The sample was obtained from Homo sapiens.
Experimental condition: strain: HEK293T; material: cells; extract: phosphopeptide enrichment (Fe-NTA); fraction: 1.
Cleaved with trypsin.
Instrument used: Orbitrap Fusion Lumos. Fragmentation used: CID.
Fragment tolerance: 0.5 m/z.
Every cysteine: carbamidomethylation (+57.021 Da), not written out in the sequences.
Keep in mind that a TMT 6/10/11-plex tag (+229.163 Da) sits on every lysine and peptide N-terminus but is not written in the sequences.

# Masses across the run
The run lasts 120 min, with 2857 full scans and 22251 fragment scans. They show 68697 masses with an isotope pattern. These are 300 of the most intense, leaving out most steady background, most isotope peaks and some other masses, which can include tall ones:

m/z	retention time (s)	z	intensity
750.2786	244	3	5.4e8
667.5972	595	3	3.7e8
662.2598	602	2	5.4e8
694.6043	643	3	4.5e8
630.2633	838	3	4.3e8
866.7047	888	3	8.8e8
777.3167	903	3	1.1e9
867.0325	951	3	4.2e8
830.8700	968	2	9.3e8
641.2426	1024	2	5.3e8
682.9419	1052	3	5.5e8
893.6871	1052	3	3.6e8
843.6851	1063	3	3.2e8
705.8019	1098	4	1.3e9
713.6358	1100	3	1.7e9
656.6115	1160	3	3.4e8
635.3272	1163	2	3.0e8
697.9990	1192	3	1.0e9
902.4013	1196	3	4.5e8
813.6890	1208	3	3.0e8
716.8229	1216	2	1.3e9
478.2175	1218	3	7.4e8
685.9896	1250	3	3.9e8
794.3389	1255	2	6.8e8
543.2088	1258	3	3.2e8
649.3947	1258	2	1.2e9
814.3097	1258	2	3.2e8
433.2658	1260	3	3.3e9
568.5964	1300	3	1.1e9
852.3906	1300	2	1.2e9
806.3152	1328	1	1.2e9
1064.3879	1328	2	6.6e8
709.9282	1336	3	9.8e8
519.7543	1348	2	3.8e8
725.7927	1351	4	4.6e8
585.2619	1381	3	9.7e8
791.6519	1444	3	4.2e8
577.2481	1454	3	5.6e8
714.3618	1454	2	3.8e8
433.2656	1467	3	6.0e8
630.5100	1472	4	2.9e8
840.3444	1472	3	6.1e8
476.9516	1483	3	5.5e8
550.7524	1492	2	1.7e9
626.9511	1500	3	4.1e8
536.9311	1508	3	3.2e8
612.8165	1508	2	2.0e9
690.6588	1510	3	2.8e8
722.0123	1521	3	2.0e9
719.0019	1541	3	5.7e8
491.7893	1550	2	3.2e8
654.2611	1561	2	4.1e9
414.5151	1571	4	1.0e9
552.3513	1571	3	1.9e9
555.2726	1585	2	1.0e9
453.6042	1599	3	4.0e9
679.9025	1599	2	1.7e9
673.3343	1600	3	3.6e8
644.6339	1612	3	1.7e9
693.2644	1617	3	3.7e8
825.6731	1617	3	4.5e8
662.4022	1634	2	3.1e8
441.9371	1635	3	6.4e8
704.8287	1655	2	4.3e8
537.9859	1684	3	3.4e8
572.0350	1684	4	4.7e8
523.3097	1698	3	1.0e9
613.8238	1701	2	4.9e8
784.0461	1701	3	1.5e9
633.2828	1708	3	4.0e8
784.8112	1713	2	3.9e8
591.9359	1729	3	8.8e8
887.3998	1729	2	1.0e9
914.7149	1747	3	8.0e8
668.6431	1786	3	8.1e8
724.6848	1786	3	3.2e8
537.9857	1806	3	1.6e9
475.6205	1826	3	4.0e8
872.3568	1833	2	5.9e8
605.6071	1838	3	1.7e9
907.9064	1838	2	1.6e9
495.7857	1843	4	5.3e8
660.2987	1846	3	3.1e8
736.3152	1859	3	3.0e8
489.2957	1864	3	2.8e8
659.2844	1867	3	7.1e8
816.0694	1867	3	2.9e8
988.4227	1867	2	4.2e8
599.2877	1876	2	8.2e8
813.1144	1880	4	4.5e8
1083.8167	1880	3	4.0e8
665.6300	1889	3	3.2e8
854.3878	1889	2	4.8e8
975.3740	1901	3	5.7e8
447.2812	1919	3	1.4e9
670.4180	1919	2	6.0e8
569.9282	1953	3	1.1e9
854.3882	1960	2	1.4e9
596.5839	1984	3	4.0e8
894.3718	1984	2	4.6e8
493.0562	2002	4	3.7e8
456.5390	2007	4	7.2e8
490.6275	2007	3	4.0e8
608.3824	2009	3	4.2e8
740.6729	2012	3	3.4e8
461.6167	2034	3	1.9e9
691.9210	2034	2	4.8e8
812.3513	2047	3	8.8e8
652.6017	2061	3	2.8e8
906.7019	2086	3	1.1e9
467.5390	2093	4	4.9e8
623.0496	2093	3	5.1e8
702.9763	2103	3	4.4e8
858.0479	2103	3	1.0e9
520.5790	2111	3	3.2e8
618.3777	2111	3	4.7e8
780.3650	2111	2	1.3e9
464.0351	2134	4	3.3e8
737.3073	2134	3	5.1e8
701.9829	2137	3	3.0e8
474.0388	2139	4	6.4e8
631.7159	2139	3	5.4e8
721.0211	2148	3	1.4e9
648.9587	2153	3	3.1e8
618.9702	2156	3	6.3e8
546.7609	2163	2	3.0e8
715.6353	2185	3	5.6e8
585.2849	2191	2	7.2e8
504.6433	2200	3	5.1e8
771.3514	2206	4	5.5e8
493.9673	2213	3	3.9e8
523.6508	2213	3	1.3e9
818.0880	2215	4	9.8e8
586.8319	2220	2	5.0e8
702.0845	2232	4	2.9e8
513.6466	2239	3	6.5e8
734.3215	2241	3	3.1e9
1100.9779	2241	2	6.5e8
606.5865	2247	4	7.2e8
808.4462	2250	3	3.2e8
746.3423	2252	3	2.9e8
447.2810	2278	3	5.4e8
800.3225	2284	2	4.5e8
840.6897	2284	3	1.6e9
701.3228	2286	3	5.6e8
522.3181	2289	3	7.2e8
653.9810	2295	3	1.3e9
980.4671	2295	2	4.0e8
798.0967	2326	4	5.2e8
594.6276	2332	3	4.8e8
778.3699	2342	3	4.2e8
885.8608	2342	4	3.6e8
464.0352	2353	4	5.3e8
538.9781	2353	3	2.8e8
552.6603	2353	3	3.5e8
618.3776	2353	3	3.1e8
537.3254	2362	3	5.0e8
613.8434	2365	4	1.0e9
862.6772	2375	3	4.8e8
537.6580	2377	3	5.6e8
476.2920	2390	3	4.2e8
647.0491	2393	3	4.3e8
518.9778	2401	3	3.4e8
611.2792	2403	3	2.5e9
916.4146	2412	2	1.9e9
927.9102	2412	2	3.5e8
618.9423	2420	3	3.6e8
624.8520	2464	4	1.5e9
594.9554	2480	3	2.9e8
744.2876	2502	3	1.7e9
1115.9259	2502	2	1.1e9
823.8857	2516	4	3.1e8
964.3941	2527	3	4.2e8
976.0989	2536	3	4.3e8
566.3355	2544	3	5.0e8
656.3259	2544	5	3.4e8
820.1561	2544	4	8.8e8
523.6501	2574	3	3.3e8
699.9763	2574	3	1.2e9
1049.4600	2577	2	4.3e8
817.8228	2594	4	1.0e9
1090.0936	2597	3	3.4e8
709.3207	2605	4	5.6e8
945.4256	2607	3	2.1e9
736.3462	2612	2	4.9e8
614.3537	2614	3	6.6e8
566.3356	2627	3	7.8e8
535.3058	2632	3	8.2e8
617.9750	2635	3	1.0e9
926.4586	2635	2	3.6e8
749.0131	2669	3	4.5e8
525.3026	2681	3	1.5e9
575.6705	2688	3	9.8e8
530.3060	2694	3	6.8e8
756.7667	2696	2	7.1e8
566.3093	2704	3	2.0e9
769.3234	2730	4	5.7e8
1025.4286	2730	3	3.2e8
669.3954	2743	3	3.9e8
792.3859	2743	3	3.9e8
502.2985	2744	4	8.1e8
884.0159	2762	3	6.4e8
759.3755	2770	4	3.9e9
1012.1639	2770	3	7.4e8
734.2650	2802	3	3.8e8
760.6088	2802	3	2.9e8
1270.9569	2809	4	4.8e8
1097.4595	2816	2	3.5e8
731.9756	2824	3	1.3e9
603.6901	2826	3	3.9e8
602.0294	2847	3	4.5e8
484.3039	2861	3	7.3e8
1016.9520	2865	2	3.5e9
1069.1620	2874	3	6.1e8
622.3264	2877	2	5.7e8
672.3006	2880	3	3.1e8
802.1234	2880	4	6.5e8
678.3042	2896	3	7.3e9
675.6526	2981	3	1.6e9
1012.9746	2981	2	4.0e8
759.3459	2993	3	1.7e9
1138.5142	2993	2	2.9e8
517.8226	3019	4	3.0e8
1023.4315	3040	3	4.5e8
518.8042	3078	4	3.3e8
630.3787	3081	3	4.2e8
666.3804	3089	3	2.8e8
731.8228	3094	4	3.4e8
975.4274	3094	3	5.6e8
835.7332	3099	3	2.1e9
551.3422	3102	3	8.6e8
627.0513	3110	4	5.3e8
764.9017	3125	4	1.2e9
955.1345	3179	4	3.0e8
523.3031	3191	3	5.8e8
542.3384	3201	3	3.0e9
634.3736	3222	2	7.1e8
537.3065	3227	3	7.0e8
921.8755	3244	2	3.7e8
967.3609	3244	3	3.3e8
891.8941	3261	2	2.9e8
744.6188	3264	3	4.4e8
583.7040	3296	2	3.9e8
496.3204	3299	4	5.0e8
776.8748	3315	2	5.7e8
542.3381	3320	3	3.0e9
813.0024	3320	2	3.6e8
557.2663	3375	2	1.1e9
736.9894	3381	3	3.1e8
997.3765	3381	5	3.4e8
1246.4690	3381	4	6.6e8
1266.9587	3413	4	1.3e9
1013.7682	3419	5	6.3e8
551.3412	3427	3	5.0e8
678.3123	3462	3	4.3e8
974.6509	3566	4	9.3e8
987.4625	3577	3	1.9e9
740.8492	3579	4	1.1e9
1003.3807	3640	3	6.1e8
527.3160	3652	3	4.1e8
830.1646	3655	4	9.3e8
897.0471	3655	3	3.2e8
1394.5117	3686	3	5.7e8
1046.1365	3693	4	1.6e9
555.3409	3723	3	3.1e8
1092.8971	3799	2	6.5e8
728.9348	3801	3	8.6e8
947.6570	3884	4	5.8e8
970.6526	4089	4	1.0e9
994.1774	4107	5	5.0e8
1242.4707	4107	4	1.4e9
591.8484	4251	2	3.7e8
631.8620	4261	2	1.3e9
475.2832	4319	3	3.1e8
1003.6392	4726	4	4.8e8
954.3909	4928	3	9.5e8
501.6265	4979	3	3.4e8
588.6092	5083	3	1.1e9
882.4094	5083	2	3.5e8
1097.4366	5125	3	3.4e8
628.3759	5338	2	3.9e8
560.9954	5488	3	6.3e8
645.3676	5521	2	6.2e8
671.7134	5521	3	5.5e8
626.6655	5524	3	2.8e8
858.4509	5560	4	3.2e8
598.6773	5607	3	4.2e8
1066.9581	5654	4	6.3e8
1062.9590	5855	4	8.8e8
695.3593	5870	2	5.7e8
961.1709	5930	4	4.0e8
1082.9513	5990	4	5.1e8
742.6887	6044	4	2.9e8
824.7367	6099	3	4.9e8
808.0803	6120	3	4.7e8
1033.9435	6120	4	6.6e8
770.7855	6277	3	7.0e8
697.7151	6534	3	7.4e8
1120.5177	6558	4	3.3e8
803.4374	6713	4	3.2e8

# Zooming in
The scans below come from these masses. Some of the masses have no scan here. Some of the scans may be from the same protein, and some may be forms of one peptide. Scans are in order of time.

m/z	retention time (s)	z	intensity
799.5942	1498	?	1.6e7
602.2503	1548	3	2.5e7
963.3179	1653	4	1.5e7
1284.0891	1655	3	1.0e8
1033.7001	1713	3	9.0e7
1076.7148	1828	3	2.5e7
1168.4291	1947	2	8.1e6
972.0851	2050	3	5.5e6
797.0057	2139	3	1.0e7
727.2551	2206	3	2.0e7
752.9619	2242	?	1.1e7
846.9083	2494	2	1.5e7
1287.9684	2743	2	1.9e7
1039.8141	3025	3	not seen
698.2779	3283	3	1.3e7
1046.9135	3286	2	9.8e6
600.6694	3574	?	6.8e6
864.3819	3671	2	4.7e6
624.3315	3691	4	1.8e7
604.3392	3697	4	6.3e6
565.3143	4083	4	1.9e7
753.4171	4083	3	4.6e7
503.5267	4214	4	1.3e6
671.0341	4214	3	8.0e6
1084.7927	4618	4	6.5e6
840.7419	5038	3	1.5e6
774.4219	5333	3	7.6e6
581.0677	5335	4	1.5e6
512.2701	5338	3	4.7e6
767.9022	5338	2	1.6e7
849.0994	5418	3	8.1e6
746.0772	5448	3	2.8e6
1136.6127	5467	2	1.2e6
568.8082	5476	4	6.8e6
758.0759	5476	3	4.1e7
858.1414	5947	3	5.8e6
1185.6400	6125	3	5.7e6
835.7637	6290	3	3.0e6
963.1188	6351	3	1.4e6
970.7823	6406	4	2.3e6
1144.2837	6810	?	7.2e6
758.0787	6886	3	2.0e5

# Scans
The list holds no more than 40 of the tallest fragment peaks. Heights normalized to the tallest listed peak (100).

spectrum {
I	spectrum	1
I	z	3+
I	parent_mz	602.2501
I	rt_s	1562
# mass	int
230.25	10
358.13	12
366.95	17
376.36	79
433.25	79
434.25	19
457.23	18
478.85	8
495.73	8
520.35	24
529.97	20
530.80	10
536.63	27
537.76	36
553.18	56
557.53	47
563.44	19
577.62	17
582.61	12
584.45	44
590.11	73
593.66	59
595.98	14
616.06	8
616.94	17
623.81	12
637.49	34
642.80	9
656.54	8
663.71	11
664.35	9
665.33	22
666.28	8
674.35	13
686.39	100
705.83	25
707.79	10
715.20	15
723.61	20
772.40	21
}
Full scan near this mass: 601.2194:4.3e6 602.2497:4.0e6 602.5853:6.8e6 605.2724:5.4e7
Explained peaks:
376.36: y1
433.25: y2
593.66: y3
563.44: b7²⁺
715.20: b10²⁺
553.18: b2-H2O
434.25: y2 M+1
Peptide: T(ph)CSSCGYSCGK (15%); else SGYHDDS(ph)DEDLLE selected as M+1 (10%)

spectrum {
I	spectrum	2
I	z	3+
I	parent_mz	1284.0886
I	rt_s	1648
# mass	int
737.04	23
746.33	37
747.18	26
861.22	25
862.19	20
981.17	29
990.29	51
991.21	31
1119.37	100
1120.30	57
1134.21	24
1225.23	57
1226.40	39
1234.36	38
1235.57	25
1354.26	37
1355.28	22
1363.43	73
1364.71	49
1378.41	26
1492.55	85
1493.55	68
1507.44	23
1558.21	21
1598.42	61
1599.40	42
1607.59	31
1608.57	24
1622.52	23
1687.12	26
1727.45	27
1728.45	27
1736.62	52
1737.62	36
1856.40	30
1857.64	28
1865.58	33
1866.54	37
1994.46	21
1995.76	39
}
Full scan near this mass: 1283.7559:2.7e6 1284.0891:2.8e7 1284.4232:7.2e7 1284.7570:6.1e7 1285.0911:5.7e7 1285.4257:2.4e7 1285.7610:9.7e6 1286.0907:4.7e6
Explained peaks:
737.04: y6
981.17: y8
1225.23: y10
1354.26: y11
1598.42: y13
1727.45: y14
1856.40: y15
746.33: b4
861.22: b5
990.29: b6
1119.37: b7
1234.36: b8
1363.43: b9
1492.55: b10
1607.59: b11
1736.62: b12
1865.58: b13
1622.52: b24²⁺
991.21: b6 M+1
1120.30: b7 M+1
1226.40: y10 M+1
1355.28: y11 M+1
1493.55: b10 M+1
1599.40: y13 M+1
1608.57: b11 M+1
1728.45: y14 M+1
1737.62: b12 M+1
1866.54: b13 M+1
Peptide: EEEEDEEDEEDEEEEEDEEDEDEEEDDDD (99%)
Protein: High mobility group protein B1 (HMGB1, P09429)

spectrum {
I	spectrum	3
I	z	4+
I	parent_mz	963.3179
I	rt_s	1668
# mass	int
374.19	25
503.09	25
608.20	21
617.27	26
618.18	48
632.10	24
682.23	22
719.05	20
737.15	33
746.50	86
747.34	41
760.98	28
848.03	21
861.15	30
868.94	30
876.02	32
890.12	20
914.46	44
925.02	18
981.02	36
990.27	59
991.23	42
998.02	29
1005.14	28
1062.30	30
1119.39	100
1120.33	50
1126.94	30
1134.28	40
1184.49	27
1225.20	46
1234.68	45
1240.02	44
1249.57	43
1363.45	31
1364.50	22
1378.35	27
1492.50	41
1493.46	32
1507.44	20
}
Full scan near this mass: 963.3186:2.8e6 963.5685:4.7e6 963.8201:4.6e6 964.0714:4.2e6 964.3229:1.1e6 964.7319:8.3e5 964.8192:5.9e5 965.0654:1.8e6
Same neutral mass as scan 2, in a different charge state and at about the same time. Shared peaks include scan 2's b5, b6, b7, b9, b10, y6, y8 and y10.
Explained peaks:
608.20: y5
737.15: y6
981.02: y8
1225.20: y10
617.27: b3
861.15: b5
990.27: b6
1119.39: b7
1363.45: b9
682.23: b9²⁺
1492.50: b10
868.94: b12²⁺
998.02: b14²⁺
1062.30: b15²⁺
1126.94: b16²⁺
1184.49: b17²⁺
719.05: y6-H2O
848.03: y7-H2O
1240.02: b18-H2O²⁺
991.23: b6 M+1
1120.33: b7 M+1
1364.50: b9 M+1
1493.46: b10 M+1
Peptide: EEEEDEEDEEDEEEEEDEEDEDEEEDDDD (90%)
Protein: High mobility group protein B1 (HMGB1, P09429)

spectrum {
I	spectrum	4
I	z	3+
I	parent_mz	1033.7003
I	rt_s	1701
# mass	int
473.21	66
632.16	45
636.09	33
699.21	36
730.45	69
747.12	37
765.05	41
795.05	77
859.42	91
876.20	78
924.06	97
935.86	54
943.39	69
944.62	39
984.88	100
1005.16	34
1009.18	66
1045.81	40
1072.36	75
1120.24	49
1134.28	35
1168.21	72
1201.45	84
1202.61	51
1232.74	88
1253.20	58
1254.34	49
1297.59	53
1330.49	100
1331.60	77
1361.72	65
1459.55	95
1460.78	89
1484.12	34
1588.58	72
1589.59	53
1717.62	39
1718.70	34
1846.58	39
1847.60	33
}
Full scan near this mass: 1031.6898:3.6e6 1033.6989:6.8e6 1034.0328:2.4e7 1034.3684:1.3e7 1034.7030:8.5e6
Explained peaks:
636.09: y5
765.05: y6
1009.18: y8
1253.20: y10
473.21: b2
699.21: b4
943.39: b6
1072.36: b7
1201.45: b8
1330.49: b9
1459.55: b10
1588.58: b11
795.05: b11²⁺
1717.62: b12
859.42: b12²⁺
1846.58: b13
924.06: b13²⁺
1045.81: b15²⁺
1168.21: b17²⁺
1232.74: b18²⁺
1361.72: b20²⁺
1202.61: b8 M+1
1254.34: y10 M+1
1331.60: b9 M+1
1589.59: b11 M+1
1718.70: b12 M+1
1847.60: b13 M+1
Peptide: NEPEDEEEEEEEEDEDEEEEDED (99%)
Protein: High mobility group protein B2 (HMGB2, P26583)

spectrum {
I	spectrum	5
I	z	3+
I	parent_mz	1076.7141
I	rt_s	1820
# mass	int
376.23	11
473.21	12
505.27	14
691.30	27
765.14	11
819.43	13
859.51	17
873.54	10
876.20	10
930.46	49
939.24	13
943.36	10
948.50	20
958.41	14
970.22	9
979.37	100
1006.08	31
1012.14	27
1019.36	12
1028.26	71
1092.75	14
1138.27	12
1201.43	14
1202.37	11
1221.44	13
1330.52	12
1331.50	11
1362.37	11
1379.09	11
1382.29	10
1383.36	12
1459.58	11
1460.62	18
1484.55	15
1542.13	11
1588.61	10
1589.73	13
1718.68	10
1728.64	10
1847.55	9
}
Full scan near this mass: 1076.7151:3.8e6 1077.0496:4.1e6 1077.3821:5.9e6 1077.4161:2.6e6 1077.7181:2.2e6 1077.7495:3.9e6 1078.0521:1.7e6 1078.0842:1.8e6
Against scan 4, this peptide measures about 129.04 Da heavier. Shared peaks include that scan's b2, b6, b8, b9, b10, b11 and b12²⁺. Moved by the same mass: scan 4's y5 to 765.14 (y6 here), y8 to 1138.27 (y9 here), y10 to 1382.29 (y11 here).
Explained peaks:
765.14: y6
1138.27: y9
1382.29: y11
473.21: b2
943.36: b6
1201.43: b8
1330.52: b9
1459.58: b10
1588.61: b11
859.51: b12²⁺
876.20: y7-H2O
1202.37: b8 M+1
1331.50: b9 M+1
Peptide: NEPEDEEEEEEEEDEDEEEEDEDE (90%)
Protein: High mobility group protein B2 (HMGB2, P26583)

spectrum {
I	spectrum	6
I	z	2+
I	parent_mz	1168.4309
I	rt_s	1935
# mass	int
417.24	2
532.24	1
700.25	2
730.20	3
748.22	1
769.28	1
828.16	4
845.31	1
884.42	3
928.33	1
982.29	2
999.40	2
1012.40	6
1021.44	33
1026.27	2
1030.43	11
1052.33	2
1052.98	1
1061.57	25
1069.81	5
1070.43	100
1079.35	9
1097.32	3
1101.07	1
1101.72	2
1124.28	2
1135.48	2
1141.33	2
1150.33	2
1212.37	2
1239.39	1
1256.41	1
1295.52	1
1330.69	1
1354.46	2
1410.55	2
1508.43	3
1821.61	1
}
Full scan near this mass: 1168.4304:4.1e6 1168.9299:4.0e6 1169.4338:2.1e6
Explained peaks:
532.24: y4
828.16: y6
982.29: b6
1097.32: b7
1212.37: b8
1508.43: b10
730.20: y6-H3PO4
845.31: y7-H3PO4
1026.27: y8-H3PO4
1141.33: y9-H3PO4
1256.41: y10-H3PO4
769.28: b5-H3PO4
884.42: b6-H3PO4
999.40: b7-H3PO4
1079.35: b7-H2O
1295.52: b9-H3PO4
1410.55: b10-H3PO4
1821.61: b13-H3PO4
Peptide: RNSIS(ph)DDDT(ph)DS(ph)EDELR (65%); else RNS(ph)ISDDDT(ph)DS(ph)EDELR (25%)
Protein: Nucleolar protein 8 (NOL8, Q76FK4)

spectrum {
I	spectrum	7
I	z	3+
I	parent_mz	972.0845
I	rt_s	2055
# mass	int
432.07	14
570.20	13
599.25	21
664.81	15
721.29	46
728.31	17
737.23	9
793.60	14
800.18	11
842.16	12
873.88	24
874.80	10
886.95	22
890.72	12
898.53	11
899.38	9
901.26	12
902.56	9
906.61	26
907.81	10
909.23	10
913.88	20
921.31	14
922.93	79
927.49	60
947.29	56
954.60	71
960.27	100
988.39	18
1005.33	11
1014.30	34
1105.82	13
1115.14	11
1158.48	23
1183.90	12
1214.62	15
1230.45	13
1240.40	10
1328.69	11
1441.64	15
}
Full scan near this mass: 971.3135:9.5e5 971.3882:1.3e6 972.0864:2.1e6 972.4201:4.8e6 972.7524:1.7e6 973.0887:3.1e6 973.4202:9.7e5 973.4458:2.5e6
Explained peaks:
432.07: y3
800.18: y6
988.39: y8
1230.45: y10
737.23: y12²⁺
793.60: y13²⁺
728.31: b4
1214.62: b8
1328.69: b9
1441.64: b10
721.29: b10²⁺
1014.30: b15²⁺
1115.14: b17²⁺
1005.33: b15-H2O²⁺
599.25: b3 or y4
1158.48: y19²⁺ or b18²⁺
Peptide: QLQEDQENNLQDNQTSNSS(ph)PCR (70%); else QLQEDQENNLQDNQTSNS(ph)SPCR (25%)
Protein: PHD finger protein 3 (PHF3, Q92576)

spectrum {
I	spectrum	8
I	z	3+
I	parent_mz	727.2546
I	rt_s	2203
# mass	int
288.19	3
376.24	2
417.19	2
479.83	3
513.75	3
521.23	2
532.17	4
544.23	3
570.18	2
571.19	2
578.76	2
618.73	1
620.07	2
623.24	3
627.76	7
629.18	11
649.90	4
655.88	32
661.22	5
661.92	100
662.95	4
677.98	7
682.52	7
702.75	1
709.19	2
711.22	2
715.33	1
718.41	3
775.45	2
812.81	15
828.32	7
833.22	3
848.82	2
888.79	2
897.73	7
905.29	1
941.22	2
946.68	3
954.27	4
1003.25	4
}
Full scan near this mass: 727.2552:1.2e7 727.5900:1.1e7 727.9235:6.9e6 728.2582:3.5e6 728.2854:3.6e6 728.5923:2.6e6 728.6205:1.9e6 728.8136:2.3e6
Explained peaks:
288.19: y2
417.19: y3
532.17: y4
661.22: y5
828.32: y6
544.23: b3
946.68: b13²⁺
1003.25: b14²⁺
513.75: y8-H3PO4²⁺
571.19: y9-H3PO4²⁺
629.18: y10-H3PO4²⁺
479.83: b7-H3PO4²⁺
627.76: b9-H3PO4²⁺
833.22: b12-H3PO4²⁺
897.73: b13-H3PO4²⁺
954.27: b14-H3PO4²⁺
Peptide: NSIS(ph)DDDT(ph)DS(ph)EDELR (65%); else NS(ph)ISDDDT(ph)DS(ph)EDELR (20%)
Protein: Nucleolar protein 8 (NOL8, Q76FK4)

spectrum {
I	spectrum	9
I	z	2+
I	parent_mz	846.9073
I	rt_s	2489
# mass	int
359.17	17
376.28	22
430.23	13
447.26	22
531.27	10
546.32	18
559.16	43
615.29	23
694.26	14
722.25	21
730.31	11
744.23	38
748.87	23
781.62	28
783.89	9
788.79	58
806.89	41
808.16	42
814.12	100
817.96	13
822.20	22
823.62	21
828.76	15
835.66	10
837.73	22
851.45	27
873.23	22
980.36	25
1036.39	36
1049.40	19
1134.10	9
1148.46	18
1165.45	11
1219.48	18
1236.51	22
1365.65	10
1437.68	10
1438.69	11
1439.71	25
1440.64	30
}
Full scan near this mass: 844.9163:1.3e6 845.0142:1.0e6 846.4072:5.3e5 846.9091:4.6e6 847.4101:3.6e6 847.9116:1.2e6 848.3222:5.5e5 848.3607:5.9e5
Explained peaks:
376.28: y1
447.26: y2
546.32: y3
359.17: b1
430.23: b2
559.16: b3
722.25: b4
851.45: b5
980.36: b6
615.29: y4-H3PO4
744.23: y5-H3PO4
1036.39: y7-H3PO4
1165.45: y8-H3PO4
1236.51: y9-H3PO4
1049.40: b7-H3PO4
1148.46: b8-H3PO4
1219.48: b9-H3PO4
531.27: a3
694.26: a4
837.73: precursor-H2O²⁺
Peptide: EAEYEES(ph)VAK (99%)
Protein: WD repeat-containing protein 3 (WDR3, Q9UNX4)

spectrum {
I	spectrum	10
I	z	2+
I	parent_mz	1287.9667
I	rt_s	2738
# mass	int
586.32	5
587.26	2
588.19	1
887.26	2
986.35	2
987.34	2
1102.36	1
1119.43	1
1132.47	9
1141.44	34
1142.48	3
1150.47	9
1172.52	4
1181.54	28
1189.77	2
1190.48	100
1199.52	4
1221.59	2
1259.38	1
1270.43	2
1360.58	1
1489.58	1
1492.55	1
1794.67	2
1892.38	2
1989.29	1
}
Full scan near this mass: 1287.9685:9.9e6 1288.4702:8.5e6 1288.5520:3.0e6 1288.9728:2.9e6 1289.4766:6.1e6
Explained peaks:
887.26: y7
986.35: y8
586.32: b3
1132.47: b16²⁺
1199.52: b7-NH3
587.26: b3 M+1
987.34: y8 M+1
Peptide: LQDS(ph)S(ph)S(ph)EEEDVTEETDHR (40%)
Protein: Nucleolar protein 8 (NOL8, Q76FK4), if the peptide is right

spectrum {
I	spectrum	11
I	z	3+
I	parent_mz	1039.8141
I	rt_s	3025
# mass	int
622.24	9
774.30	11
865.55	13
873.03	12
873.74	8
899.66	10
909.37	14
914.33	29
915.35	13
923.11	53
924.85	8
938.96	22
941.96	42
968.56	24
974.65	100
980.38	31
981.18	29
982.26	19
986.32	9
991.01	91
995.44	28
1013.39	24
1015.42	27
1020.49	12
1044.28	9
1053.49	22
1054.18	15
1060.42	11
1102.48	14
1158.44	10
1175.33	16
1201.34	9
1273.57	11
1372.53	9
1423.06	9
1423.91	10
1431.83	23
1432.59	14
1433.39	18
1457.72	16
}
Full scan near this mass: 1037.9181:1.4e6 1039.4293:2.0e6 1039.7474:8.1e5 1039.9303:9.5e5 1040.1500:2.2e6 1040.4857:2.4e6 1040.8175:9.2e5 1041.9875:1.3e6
Explained peaks:
1158.44: y7
1273.57: y8
873.74: y10²⁺
1102.48: y14²⁺
1372.53: b10
865.55: b11²⁺
923.11: b12²⁺
980.38: b13²⁺
1060.42: y7-H3PO4
1053.49: y14-H3PO4²⁺
968.56: b7-NH3
1201.34: b17-H3PO4²⁺
1175.33: y16-H3PO4²⁺ or y8-H3PO4
Peptide: AEQLQDAEEEKDDS(ph)NEEENK (90%)
Protein: Thioredoxin-related transmembrane protein 4 (TMX4, Q9H1E5)

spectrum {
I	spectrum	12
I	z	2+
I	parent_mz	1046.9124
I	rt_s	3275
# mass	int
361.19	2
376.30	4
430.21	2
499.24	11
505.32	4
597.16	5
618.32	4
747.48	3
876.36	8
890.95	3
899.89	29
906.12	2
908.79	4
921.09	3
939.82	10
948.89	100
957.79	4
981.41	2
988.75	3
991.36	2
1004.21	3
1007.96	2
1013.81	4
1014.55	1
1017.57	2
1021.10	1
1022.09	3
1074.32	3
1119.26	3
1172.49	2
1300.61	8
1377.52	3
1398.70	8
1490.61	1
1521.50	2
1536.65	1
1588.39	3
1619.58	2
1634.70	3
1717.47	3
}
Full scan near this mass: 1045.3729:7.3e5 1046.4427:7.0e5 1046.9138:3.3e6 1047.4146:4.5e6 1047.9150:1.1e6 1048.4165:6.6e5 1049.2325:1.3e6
Explained peaks:
376.30: y1
505.32: y2
618.32: y3
747.48: y4
876.36: y5
1172.49: y7
1398.70: y9
361.19: b1
921.09: b5
1588.39: b10
1717.47: b11
1300.61: y9-H3PO4
1634.70: y11-H3PO4
430.21: b2-H3PO4
597.16: b3-H3PO4
1004.21: b6-H3PO4
1119.26: b7-H3PO4
1377.52: b9-H3PO4
1490.61: b10-H3PO4
1619.58: b11-H3PO4
Peptide: MS(ph)S(ph)PET(ph)DEEIEK (99%)
Protein: BRCA1-A complex subunit Abraxas 1 (ABRAXAS1, Q6UWZ7)

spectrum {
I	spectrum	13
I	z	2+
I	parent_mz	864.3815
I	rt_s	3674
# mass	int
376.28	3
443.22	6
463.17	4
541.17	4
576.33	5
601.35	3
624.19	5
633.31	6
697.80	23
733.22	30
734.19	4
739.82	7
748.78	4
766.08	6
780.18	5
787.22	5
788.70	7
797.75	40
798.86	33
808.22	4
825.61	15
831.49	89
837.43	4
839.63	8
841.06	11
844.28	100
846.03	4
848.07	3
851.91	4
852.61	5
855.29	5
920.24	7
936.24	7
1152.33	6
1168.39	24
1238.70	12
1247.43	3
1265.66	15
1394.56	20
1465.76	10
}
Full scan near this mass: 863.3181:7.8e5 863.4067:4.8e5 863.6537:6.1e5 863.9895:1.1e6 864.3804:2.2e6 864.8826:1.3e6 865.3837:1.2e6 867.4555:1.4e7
Explained peaks:
463.17: y4
576.33: y5
920.24: y8
541.17: b3
808.22: b6
936.24: b7
1152.33: b9
1265.66: b10
1394.56: b11
1465.76: b12
443.22: b3-H3PO4
1247.43: b10-H2O
780.18: a6
855.29: precursor-H2O²⁺
Peptide: GSS(ph)PGIQDTLEAED (70%); else GS(ph)SPGIQDTLEAED (20%)
Protein: WD repeat-containing protein 3 (WDR3, Q9UNX4)

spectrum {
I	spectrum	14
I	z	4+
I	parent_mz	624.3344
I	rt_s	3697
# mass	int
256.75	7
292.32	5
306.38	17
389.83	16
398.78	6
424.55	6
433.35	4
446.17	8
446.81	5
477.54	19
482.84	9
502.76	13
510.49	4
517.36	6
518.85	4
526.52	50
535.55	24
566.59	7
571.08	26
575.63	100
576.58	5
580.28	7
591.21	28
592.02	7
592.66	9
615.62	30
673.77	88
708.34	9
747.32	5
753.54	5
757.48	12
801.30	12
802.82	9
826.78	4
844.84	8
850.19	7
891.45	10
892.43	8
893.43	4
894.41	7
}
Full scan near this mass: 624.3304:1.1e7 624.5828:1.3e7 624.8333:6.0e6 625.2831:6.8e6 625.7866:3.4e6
Explained peaks:
891.45: y6
446.17: y6²⁺
673.77: y8²⁺
850.19: y11²⁺
398.78: b5²⁺
575.63: b8²⁺
802.82: b10²⁺
535.55: b10³⁺
801.30: y11-H3PO4²⁺
844.84: y12-H3PO4²⁺
256.75: b3-H3PO4²⁺
526.52: b8-H3PO4²⁺
753.54: b10-H3PO4²⁺
Peptide: RGS(ph)VSSVS(ph)PKPPSSFK (45%); else RGS(ph)VS(ph)SVSPKPPSSFK (25%); else RGS(ph)VSS(ph)VSPKPPSSFK (10%)
Protein: Denticleless protein homolog (DTL, Q9NZJ0), if the peptide is right

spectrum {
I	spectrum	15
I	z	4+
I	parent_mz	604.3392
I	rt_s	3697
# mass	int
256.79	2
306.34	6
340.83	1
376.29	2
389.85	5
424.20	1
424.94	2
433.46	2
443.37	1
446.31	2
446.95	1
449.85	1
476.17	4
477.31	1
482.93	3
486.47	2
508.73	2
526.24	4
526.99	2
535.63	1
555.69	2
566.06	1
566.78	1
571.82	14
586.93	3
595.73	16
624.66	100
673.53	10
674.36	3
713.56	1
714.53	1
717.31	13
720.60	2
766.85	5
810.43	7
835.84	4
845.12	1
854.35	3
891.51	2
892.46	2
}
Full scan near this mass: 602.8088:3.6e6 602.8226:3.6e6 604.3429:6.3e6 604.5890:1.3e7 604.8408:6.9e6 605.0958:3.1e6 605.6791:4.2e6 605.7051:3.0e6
Explained peaks:
376.29: y1
891.51: y6
446.31: y6²⁺
624.66: y7²⁺
673.53: y8²⁺
717.31: y9²⁺
256.79: b3-H3PO4²⁺
526.24: b8-H2O²⁺
476.17: b10-H3PO4³⁺
854.35: b13-H3PO4²⁺
Peptide: RGS(ph)VSSVSPKPPSSFK (45%); else RGSVSSVS(ph)PKPPSSFK (40%); else RGSVSS(ph)VSPKPPSSFK (10%)
Protein: Denticleless protein homolog (DTL, Q9NZJ0)

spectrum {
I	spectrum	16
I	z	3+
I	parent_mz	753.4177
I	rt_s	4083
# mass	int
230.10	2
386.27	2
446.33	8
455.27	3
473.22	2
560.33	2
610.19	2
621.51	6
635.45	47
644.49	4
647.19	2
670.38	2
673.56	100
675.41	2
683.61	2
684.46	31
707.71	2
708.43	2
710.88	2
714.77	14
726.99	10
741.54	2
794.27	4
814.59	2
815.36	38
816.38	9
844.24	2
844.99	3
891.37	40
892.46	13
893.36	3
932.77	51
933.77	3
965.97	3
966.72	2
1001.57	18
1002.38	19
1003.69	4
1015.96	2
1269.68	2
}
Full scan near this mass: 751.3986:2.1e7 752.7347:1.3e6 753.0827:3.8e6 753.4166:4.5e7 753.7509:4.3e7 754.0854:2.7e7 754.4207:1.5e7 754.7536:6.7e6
Explained peaks:
794.27: y5
891.37: y6
446.33: y6²⁺
673.56: y8²⁺
473.22: b3
560.33: b4
684.46: b9²⁺
455.27: b3-H2O
815.36: b7-H3PO4
1269.68: b9-H3PO4
635.45: b9-H3PO4²⁺
675.41: b9-H2O²⁺
816.38: b7-H3PO4 M+1
892.46: y6 M+1
Peptide: GSVSSVS(ph)PKPPSSFK (90%); else GSVSS(ph)VSPKPPSSFK (5%)
Protein: Denticleless protein homolog (DTL, Q9NZJ0)

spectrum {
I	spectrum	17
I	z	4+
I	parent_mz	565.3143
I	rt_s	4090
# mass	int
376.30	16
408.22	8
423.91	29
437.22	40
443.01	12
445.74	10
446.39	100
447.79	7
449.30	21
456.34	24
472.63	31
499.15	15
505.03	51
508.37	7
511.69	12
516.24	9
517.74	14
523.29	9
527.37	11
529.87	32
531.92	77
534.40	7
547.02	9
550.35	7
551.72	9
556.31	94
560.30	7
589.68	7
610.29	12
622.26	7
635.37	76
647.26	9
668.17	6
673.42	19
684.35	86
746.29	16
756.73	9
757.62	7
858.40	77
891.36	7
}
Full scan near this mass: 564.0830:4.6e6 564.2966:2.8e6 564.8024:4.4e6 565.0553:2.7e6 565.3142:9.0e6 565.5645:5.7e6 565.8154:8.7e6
Same neutral mass as scan 16, at another charge and at about the same time. Recurring here: scan 16's b4, b9²⁺, y6, y6²⁺ and y8²⁺.
Explained peaks:
376.30: y1
523.29: y2
610.29: y3
891.36: y6
446.39: y6²⁺
673.42: y8²⁺
756.73: y9²⁺
560.30: b4
647.26: b5
746.29: b6
684.35: b9²⁺
534.40: y11-H3PO4³⁺
408.22: b7-H3PO4²⁺
635.37: b9-H3PO4²⁺
Peptide: GSVSSVS(ph)PKPPSSFK (95%)
Protein: Denticleless protein homolog (DTL, Q9NZJ0)

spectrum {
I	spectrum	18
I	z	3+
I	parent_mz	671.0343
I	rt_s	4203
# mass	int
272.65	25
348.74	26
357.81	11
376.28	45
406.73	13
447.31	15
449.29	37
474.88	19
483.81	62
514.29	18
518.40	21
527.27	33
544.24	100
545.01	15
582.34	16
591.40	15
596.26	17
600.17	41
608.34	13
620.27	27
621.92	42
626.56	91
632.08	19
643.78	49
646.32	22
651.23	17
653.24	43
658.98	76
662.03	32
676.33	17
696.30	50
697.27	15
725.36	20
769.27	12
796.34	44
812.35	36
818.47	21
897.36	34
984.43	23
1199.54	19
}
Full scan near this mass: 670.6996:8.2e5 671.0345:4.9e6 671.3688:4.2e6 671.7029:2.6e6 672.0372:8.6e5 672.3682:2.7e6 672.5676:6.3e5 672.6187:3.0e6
Explained peaks:
376.28: y1
447.31: y2
544.24: y3
272.65: y3²⁺
725.36: y4
812.35: y5
406.73: y5²⁺
514.29: y7²⁺
608.34: y9²⁺
596.26: b4
796.34: b6
897.36: b7
449.29: b7²⁺
984.43: b8
1199.54: b10
600.17: b10²⁺
643.78: b11²⁺
818.47: b14²⁺
357.81: y5-H3PO4²⁺
483.81: b8-H2O²⁺
591.40: b10-H2O²⁺
769.27: b14-H3PO4²⁺
527.27: b9-H2O²⁺ or y3-NH3
Peptide: PGLVTVTSSQST(ph)PAK (98%)
Protein: Denticleless protein homolog (DTL, Q9NZJ0)

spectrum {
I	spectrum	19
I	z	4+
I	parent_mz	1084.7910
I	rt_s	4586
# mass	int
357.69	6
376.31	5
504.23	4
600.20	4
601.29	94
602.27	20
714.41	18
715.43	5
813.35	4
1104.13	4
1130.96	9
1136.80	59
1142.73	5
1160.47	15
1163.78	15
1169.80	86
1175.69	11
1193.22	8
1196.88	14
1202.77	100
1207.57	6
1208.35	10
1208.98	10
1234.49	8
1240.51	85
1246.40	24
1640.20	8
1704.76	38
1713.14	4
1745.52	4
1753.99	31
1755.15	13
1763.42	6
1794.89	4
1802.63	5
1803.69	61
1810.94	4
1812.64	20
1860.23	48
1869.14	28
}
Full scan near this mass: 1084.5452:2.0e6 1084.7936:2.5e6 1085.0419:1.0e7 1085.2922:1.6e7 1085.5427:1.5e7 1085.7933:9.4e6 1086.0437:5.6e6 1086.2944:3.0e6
Explained peaks: none made
Peptide: no confident match

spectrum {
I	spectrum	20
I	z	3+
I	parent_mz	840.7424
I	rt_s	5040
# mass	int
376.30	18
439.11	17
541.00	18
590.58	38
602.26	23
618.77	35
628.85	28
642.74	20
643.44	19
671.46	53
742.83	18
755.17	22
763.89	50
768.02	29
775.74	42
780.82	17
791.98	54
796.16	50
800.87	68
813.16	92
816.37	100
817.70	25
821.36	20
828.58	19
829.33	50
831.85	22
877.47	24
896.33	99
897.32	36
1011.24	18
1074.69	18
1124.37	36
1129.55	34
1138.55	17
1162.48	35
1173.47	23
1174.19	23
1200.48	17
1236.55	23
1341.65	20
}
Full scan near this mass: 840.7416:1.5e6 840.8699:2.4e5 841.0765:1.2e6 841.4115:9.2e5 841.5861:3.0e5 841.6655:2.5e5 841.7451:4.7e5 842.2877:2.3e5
Explained peaks:
1011.24: y8
590.58: y10²⁺
1236.55: y11
618.77: y11²⁺
813.16: y15²⁺
642.74: b10²⁺
1341.65: b11
671.46: b11²⁺
1074.69: b18²⁺
1173.47: b20²⁺
1138.55: y11-H3PO4
541.00: b8²⁺ or y10-H3PO4²⁺
755.17: b13²⁺ or y14-H2O²⁺
763.89: y15-H3PO4²⁺ or y14²⁺
896.33: b6 or b15²⁺
1124.37: b19²⁺ or b20-H3PO4²⁺
Peptide: HLNSSQPSGFGPANS(ph)LEDVVR (99%)
Protein: Rho GTPase-activating protein 29 (ARHGAP29, Q52LW3)

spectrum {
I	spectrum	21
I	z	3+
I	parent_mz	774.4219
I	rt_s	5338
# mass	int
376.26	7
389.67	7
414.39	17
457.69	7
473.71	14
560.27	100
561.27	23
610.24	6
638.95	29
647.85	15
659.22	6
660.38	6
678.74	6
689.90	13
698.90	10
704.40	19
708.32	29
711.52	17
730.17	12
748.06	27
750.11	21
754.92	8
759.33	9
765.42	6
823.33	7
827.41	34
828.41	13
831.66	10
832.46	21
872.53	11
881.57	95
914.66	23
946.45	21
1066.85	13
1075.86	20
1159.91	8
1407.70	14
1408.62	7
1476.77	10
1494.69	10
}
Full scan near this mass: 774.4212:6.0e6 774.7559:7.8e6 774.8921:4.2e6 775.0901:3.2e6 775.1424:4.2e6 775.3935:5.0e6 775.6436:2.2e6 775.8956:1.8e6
Explained peaks:
376.26: y1
560.27: y3
659.22: y4
730.17: y5
827.41: y6
414.39: y6²⁺
914.66: y7
457.69: y7²⁺
759.33: b6
647.85: b11²⁺
1407.70: b12
1494.69: b13
748.06: b13²⁺
881.57: b16²⁺
638.95: b11-H2O²⁺
698.90: b13-H3PO4²⁺
872.53: b16-H2O²⁺
704.40: b12²⁺ or y12-H3PO4²⁺
831.66: y14²⁺ or b15²⁺
561.27: y3 M+1
828.41: y6 M+1
1408.62: b12 M+1
Peptide: GGTSQVGS(ph)PTLLSPAVPSK (90%); else GGTSQVGSPT(ph)LLSPAVPSK (10%)
Protein: Structure-specific endonuclease subunit SLX4 (SLX4, Q8IY92)

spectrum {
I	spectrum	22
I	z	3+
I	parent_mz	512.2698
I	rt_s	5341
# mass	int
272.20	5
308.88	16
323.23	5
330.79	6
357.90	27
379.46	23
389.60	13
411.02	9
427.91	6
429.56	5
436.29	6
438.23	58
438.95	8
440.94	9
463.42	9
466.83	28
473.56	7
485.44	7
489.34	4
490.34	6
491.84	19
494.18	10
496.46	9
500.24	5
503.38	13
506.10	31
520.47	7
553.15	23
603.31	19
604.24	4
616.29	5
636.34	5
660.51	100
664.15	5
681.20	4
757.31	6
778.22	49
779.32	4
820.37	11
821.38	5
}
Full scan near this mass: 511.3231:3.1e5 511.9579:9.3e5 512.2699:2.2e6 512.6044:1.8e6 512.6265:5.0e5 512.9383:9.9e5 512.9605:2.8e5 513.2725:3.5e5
Explained peaks:
272.20: y2
553.15: y5
681.20: y6
778.22: y7
389.60: y7²⁺
438.23: y8²⁺
466.83: y9²⁺
490.34: b2
603.31: b3
660.51: b4
757.31: b5
379.46: b5²⁺
427.91: b6²⁺
491.84: b7²⁺
520.47: b8²⁺
506.10: precursor-H2O³⁺
604.24: b3 M+1
779.32: y7 M+1
Peptide: FLLGPPQGGS(ph)PR (99%)
Protein: Structure-specific endonuclease subunit SLX4 (SLX4, Q8IY92)

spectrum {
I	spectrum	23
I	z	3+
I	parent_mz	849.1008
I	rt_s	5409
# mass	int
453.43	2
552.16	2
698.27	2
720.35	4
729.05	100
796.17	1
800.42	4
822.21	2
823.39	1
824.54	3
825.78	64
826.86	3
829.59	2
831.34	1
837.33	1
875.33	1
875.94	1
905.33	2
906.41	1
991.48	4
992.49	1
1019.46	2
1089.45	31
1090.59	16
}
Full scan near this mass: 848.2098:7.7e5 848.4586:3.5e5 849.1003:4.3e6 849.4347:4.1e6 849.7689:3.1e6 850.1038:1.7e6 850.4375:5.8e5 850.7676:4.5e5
Explained peaks:
905.33: y7
453.43: y7²⁺
729.05: y12²⁺
1089.45: b9
698.27: b6-H3PO4
991.48: b9-H3PO4
906.41: y7 M+1
992.49: b9-H3PO4 M+1
1090.59: b9 M+1
Peptide: ALSAGS(ph)PPVPPGWNPNSSSGK (65%); else ALS(ph)AGSPPVPPGWNPNSSSGK (20%)
Protein: Homeobox protein DLX-1 (DLX1, P56177)

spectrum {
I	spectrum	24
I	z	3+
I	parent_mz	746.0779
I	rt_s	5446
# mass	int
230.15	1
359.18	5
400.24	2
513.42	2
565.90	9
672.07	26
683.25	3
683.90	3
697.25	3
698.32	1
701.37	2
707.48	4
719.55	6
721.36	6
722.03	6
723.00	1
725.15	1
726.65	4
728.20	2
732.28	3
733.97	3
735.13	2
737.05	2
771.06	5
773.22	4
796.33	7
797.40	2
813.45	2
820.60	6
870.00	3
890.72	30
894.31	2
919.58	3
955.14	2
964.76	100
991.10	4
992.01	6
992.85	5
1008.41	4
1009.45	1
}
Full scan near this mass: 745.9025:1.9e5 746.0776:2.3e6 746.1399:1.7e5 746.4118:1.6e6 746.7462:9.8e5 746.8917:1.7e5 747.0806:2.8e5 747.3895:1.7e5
Explained peaks:
359.18: y3
732.28: y11²⁺
565.90: b6²⁺
672.07: b8²⁺
721.36: b9²⁺
771.06: b10²⁺
820.60: b11²⁺
697.25: y7-H3PO4
796.33: y8-H3PO4
1008.41: y10-H3PO4
870.00: y14-H3PO4²⁺
890.72: b13-H3PO4²⁺
698.32: y7-H3PO4 M+1
797.40: y8-H3PO4 M+1
Peptide: AVLMEKPDVVVGT(ph)PSR (98%)
Protein: Probable ATP-dependent RNA helicase DDX56 (DDX56, Q9NY93)

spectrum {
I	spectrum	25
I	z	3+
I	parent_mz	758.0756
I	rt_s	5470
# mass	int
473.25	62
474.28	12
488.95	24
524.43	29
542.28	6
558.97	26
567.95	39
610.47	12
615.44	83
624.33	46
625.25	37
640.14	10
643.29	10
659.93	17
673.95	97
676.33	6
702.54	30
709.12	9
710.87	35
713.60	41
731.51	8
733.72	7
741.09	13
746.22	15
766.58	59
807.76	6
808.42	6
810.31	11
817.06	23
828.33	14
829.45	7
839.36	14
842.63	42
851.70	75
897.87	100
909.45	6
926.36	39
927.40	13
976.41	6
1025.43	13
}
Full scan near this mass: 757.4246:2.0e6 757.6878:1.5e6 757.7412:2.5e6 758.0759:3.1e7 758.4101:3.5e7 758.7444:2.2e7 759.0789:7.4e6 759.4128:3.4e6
Explained peaks:
473.25: y2
926.36: y6
1025.43: y7
676.33: b4
839.36: b5
976.41: b6
488.95: b6²⁺
524.43: b7²⁺
567.95: b8²⁺
624.33: b9²⁺
673.95: b10²⁺
702.54: b11²⁺
766.58: b12²⁺
817.06: b13²⁺
542.28: y3-H3PO4
643.29: y4-H3PO4
828.33: y6-H3PO4
909.45: y6-NH3
558.97: b8-H2O²⁺
615.44: b9-H2O²⁺
851.70: b14-H3PO4²⁺
474.28: y2 M+1
829.45: y6-H3PO4 M+1
927.40: y6 M+1
Peptide: YGLIYHASLVGQTS(ph)PK (99%)
Protein: Nucleolar protein 58 (NOP58, Q9Y2X3)

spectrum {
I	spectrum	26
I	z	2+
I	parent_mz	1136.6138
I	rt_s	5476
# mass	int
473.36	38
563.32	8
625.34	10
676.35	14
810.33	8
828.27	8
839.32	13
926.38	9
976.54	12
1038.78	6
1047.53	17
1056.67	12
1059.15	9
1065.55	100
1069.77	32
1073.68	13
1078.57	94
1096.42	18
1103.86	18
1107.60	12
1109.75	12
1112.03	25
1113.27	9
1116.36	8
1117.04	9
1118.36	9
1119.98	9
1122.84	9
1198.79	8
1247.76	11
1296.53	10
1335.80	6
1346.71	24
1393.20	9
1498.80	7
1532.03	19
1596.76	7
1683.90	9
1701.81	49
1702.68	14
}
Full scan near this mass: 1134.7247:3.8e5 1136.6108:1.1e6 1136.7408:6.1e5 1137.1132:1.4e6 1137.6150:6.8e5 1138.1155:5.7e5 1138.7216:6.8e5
Same neutral mass as scan 25, at another charge and at about the same time. The peaks in common include scan 25's b4, b5, b6, y2 and y6.
Explained peaks:
473.36: y2
926.38: y6
1296.53: y10
1596.76: y12
563.32: b3
676.35: b4
839.32: b5
976.54: b6
1047.53: b7
1247.76: b9
1346.71: b10
1532.03: b12
828.27: y6-H3PO4
1198.79: y10-H3PO4
1335.80: y11-H3PO4
1498.80: y12-H3PO4
1116.36: b8-H2O
1701.81: b14-H3PO4
1702.68: b14-H3PO4 M+1
Peptide: YGLIYHASLVGQTS(ph)PK (95%)
Protein: Nucleolar protein 58 (NOP58, Q9Y2X3)

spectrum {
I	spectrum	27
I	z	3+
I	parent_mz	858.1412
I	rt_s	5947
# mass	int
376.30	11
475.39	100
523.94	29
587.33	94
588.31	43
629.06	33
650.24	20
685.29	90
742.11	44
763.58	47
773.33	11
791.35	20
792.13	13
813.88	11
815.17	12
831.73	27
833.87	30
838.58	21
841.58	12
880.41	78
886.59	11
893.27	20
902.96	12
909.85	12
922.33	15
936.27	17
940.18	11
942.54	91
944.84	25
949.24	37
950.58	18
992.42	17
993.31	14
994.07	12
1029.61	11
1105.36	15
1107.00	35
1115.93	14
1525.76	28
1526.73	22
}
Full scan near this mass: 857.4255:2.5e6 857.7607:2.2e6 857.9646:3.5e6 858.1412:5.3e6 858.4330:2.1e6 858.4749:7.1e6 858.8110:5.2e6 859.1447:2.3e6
Explained peaks:
650.24: y6
893.27: y8
992.42: y9
1105.36: y10
1525.76: y14
763.58: y14²⁺
944.84: y17²⁺
587.33: b1
880.41: b4
1029.61: b5-H2O
475.39: b5-H3PO4²⁺
523.94: b6-H3PO4²⁺
629.06: b8-H3PO4²⁺
685.29: b9-H3PO4²⁺
742.11: b10-H3PO4²⁺
831.73: b11-H2O²⁺
791.35: b10²⁺ or b11-H3PO4²⁺
588.31: b1 M+1
1526.73: y14 M+1
Peptide: KPPVS(ph)PPLLLVQDSETTGR (99%)
Protein: Structure-specific endonuclease subunit SLX4 (SLX4, Q8IY92)

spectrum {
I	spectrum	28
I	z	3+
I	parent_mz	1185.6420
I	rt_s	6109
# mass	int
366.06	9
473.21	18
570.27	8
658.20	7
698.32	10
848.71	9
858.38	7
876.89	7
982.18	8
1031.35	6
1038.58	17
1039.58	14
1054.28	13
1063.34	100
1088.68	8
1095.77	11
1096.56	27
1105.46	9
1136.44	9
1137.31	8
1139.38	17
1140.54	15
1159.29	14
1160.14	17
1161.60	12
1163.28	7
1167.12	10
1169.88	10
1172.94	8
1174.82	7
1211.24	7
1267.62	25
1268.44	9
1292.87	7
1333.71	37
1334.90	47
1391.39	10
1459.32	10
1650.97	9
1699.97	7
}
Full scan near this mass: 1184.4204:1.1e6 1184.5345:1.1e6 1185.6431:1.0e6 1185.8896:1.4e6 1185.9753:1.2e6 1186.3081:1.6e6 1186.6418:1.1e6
Explained peaks:
473.21: y2
698.32: y4
570.27: y9²⁺
1267.62: y11
1038.58: b8
1031.35: b18²⁺
1172.94: b21²⁺
1292.87: b24²⁺
1161.60: y22-H3PO4²⁺
1333.71: b11-H3PO4
848.71: b15-H3PO4²⁺
876.89: b16-H3PO4²⁺
982.18: b18-H3PO4²⁺
1095.77: b20-H3PO4²⁺
1160.14: b22-H3PO4²⁺
1039.58: b8 M+1
1268.44: y11 M+1
Peptide: GLLAQGLRPES(ph)PPPAGPLLNGAPAGESPQPK (90%)
Protein: Protein Niban 2 (NIBAN2, Q96TA1)

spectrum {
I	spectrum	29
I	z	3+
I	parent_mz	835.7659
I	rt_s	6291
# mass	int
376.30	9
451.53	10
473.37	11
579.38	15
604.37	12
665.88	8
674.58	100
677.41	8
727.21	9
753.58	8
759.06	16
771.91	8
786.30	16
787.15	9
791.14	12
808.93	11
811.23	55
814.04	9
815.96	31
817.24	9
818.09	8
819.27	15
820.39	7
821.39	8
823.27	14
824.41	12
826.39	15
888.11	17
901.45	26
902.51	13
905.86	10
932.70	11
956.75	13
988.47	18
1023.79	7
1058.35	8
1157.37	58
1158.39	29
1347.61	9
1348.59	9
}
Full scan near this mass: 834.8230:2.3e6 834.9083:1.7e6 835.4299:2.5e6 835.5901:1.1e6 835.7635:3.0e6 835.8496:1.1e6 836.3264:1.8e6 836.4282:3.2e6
Explained peaks:
376.30: y1
604.37: y3
901.45: y6
988.47: y7
1347.61: y10
674.58: y10²⁺
1058.35: b7
1157.37: b8
677.41: b10²⁺
759.06: b11²⁺
786.30: y5-H2O
753.58: b12-H3PO4²⁺
787.15: y5-H2O M+1
902.51: y6 M+1
1158.39: b8 M+1
1348.59: y10 M+1
Peptide: SLS(ph)MDSQVPVYSPSIDLK selected as M+1 (30%); else SLSMDS(ph)QVPVYSPSIDLK selected as M+1 (30%); else S(ph)LSMDSQVPVYSPSIDLK selected as M+1 (20%)
Protein: Zinc finger and BTB domain-containing protein 21 (ZBTB21, Q9ULJ3), if the peptide is right

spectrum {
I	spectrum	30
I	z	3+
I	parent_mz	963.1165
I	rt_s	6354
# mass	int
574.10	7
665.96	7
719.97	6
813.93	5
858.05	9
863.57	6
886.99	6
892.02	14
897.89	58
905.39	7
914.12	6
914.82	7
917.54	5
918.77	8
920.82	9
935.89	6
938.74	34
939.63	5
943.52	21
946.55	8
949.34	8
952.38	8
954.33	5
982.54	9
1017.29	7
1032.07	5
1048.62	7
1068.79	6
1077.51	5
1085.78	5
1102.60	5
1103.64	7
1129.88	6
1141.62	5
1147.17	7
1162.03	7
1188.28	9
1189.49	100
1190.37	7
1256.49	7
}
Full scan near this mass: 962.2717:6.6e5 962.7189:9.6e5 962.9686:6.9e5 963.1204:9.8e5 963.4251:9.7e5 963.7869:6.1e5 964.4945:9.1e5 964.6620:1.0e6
Explained peaks: none made
Peptide: no confident match

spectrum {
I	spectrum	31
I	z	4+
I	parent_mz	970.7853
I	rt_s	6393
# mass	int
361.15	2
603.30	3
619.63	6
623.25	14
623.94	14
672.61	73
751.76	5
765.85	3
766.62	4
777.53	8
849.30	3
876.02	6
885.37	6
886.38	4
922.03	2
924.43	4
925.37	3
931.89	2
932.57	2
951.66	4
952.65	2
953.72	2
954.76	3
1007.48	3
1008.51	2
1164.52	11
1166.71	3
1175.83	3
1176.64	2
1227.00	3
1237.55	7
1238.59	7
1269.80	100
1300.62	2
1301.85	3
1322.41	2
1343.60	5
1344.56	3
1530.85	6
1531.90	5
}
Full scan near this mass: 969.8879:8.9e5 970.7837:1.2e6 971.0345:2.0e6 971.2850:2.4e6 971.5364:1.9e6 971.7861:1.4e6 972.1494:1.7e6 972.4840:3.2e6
Explained peaks:
885.37: y6
623.94: y9²⁺
1343.60: y10
672.61: y10²⁺
777.53: y12²⁺
1175.83: y20²⁺
1322.41: y23²⁺
1237.55: b10
1530.85: b13
765.85: b13²⁺
1164.52: b21²⁺
623.25: y10-H3PO4²⁺
876.02: y15-H3PO4²⁺
924.43: y16-H3PO4²⁺
1166.71: y20-H2O²⁺
1007.48: b18-H2O²⁺
886.38: y6 M+1
1344.56: y10 M+1
1531.90: b13 M+1
Peptide: AQHLSATVAEPPVPPPLPPPTPLPPPS(ph)PPSEVK (85%)
Protein: Zinc finger protein 526 (ZNF526, Q8TF50)

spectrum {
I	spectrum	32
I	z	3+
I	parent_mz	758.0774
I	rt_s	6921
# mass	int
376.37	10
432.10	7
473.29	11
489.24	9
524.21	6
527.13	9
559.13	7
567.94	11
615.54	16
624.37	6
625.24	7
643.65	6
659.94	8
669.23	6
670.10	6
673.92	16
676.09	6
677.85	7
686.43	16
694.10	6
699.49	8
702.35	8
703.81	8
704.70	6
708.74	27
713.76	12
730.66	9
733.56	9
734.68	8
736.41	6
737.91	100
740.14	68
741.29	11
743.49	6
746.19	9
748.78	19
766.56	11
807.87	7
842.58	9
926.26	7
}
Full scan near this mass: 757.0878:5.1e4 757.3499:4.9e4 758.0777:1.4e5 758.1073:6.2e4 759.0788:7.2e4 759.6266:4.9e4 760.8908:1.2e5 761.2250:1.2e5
The same precursor as scan 25, but 24 min later. Recurring here: scan 25's b7²⁺, b8²⁺, b9²⁺, b10²⁺, b11²⁺, b12²⁺, y2 and y6.
Explained peaks:
376.37: y1
473.29: y2
926.26: y6
524.21: b7²⁺
567.94: b8²⁺
624.37: b9²⁺
673.92: b10²⁺
702.35: b11²⁺
766.56: b12²⁺
432.10: b2-H2O
615.54: b9-H2O²⁺
Peptide: YGLIYHASLVGQTS(ph)PK (80%); else YGLIYHASLVGQT(ph)SPK (15%)
Protein: Nucleolar protein 58 (NOP58, Q9Y2X3)

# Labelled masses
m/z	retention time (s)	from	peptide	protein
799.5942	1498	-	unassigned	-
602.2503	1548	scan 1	T(ph)CSSCGYSCGK (only a guess)	-
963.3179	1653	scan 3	EEEEDEEDEEDEEEEEDEEDEDEEEDDDD	HMGB1
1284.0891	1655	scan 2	EEEEDEEDEEDEEEEEDEEDEDEEEDDDD	HMGB1
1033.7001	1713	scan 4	NEPEDEEEEEEEEDEDEEEEDED	HMGB2
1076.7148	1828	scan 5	NEPEDEEEEEEEEDEDEEEEDEDE	HMGB2
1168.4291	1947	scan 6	RNSIS(ph)DDDT(ph)DS(ph)EDELR (site uncertain)	NOL8
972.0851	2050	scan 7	QLQEDQENNLQDNQTSNSS(ph)PCR (site uncertain)	PHF3
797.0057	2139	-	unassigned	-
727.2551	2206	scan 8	NSIS(ph)DDDT(ph)DS(ph)EDELR (site uncertain)	NOL8
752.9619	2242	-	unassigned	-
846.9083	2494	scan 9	EAEYEES(ph)VAK	WDR3
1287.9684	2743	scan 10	LQDS(ph)S(ph)S(ph)EEEDVTEETDHR (only a guess)	NOL8, if the peptide is right
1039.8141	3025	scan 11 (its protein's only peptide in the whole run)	AEQLQDAEEEKDDS(ph)NEEENK	TMX4 (rests on one peptide)
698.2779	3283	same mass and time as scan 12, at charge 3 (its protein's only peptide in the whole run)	MS(ph)S(ph)PET(ph)DEEIEK	ABRAXAS1 (rests on one peptide)
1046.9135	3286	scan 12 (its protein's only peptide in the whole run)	MS(ph)S(ph)PET(ph)DEEIEK	ABRAXAS1 (rests on one peptide)
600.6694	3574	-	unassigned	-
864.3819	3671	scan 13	GSS(ph)PGIQDTLEAED (site uncertain)	WDR3
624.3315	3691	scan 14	RGS(ph)VSSVS(ph)PKPPSSFK (only a guess)	DTL, if the peptide is right
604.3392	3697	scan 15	RGS(ph)VSSVSPKPPSSFK (site uncertain)	DTL
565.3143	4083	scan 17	GSVSSVS(ph)PKPPSSFK	DTL
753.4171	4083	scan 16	GSVSSVS(ph)PKPPSSFK (site uncertain)	DTL
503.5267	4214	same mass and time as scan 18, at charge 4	PGLVTVTSSQST(ph)PAK	DTL
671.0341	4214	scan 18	PGLVTVTSSQST(ph)PAK	DTL
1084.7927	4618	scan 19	unassigned	-
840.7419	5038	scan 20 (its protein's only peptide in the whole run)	HLNSSQPSGFGPANS(ph)LEDVVR	ARHGAP29 (rests on one peptide)
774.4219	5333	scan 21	GGTSQVGS(ph)PTLLSPAVPSK (site uncertain)	SLX4
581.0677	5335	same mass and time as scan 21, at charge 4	GGTSQVGS(ph)PTLLSPAVPSK (site uncertain)	SLX4
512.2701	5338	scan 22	FLLGPPQGGS(ph)PR	SLX4
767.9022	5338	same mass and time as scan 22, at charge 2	FLLGPPQGGS(ph)PR	SLX4
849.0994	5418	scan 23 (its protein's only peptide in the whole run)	ALSAGS(ph)PPVPPGWNPNSSSGK (site uncertain)	DLX1 (rests on one peptide)
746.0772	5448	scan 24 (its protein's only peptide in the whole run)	AVLMEKPDVVVGT(ph)PSR	DDX56 (rests on one peptide)
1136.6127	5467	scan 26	YGLIYHASLVGQTS(ph)PK	NOP58
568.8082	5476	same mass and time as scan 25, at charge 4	YGLIYHASLVGQTS(ph)PK	NOP58
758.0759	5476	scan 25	YGLIYHASLVGQTS(ph)PK	NOP58
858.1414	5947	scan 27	KPPVS(ph)PPLLLVQDSETTGR	SLX4
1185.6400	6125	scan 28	GLLAQGLRPES(ph)PPPAGPLLNGAPAGESPQPK	NIBAN2
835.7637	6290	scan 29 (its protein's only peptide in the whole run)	SLS(ph)MDSQVPVYSPSIDLK selected as M+1 (only a guess)	ZBTB21, if the peptide is right (rests on one peptide)
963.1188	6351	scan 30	unassigned	-
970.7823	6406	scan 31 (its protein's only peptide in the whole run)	AQHLSATVAEPPVPPPLPPPTPLPPPS(ph)PPSEVK	ZNF526 (rests on one peptide)
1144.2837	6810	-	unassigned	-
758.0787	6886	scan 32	YGLIYHASLVGQTS(ph)PK (site uncertain)	NOP58

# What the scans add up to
- Scans 4 and 5: 2 peptides of High mobility group protein B2 (HMGB2, P26583). These scans cover residues 185-208 of its 209 residues.
- Scans 6 and 8: 2 peptides of Nucleolar protein 8 (NOL8, Q76FK4). These scans cover residues 294-309 of its 1167 residues. Scan 10 may belong here too.
- Scans 9 and 13: 2 peptides of WD repeat-containing protein 3 (WDR3, Q9UNX4). These scans cover residues 239-252 and 720-729 of its 943 residues.
- Scans 15, 16, 17 and 18: 3 peptides of Denticleless protein homolog (DTL, Q9NZJ0). These scans cover residues 418-432 and 483-498 of its 730 residues. Scan 14 may belong here too.
- Scans 21, 22 and 27: 3 peptides of Structure-specific endonuclease subunit SLX4 (SLX4, Q8IY92). These scans cover residues 463-481, 1035-1046 and 1063-1081 of its 1834 residues.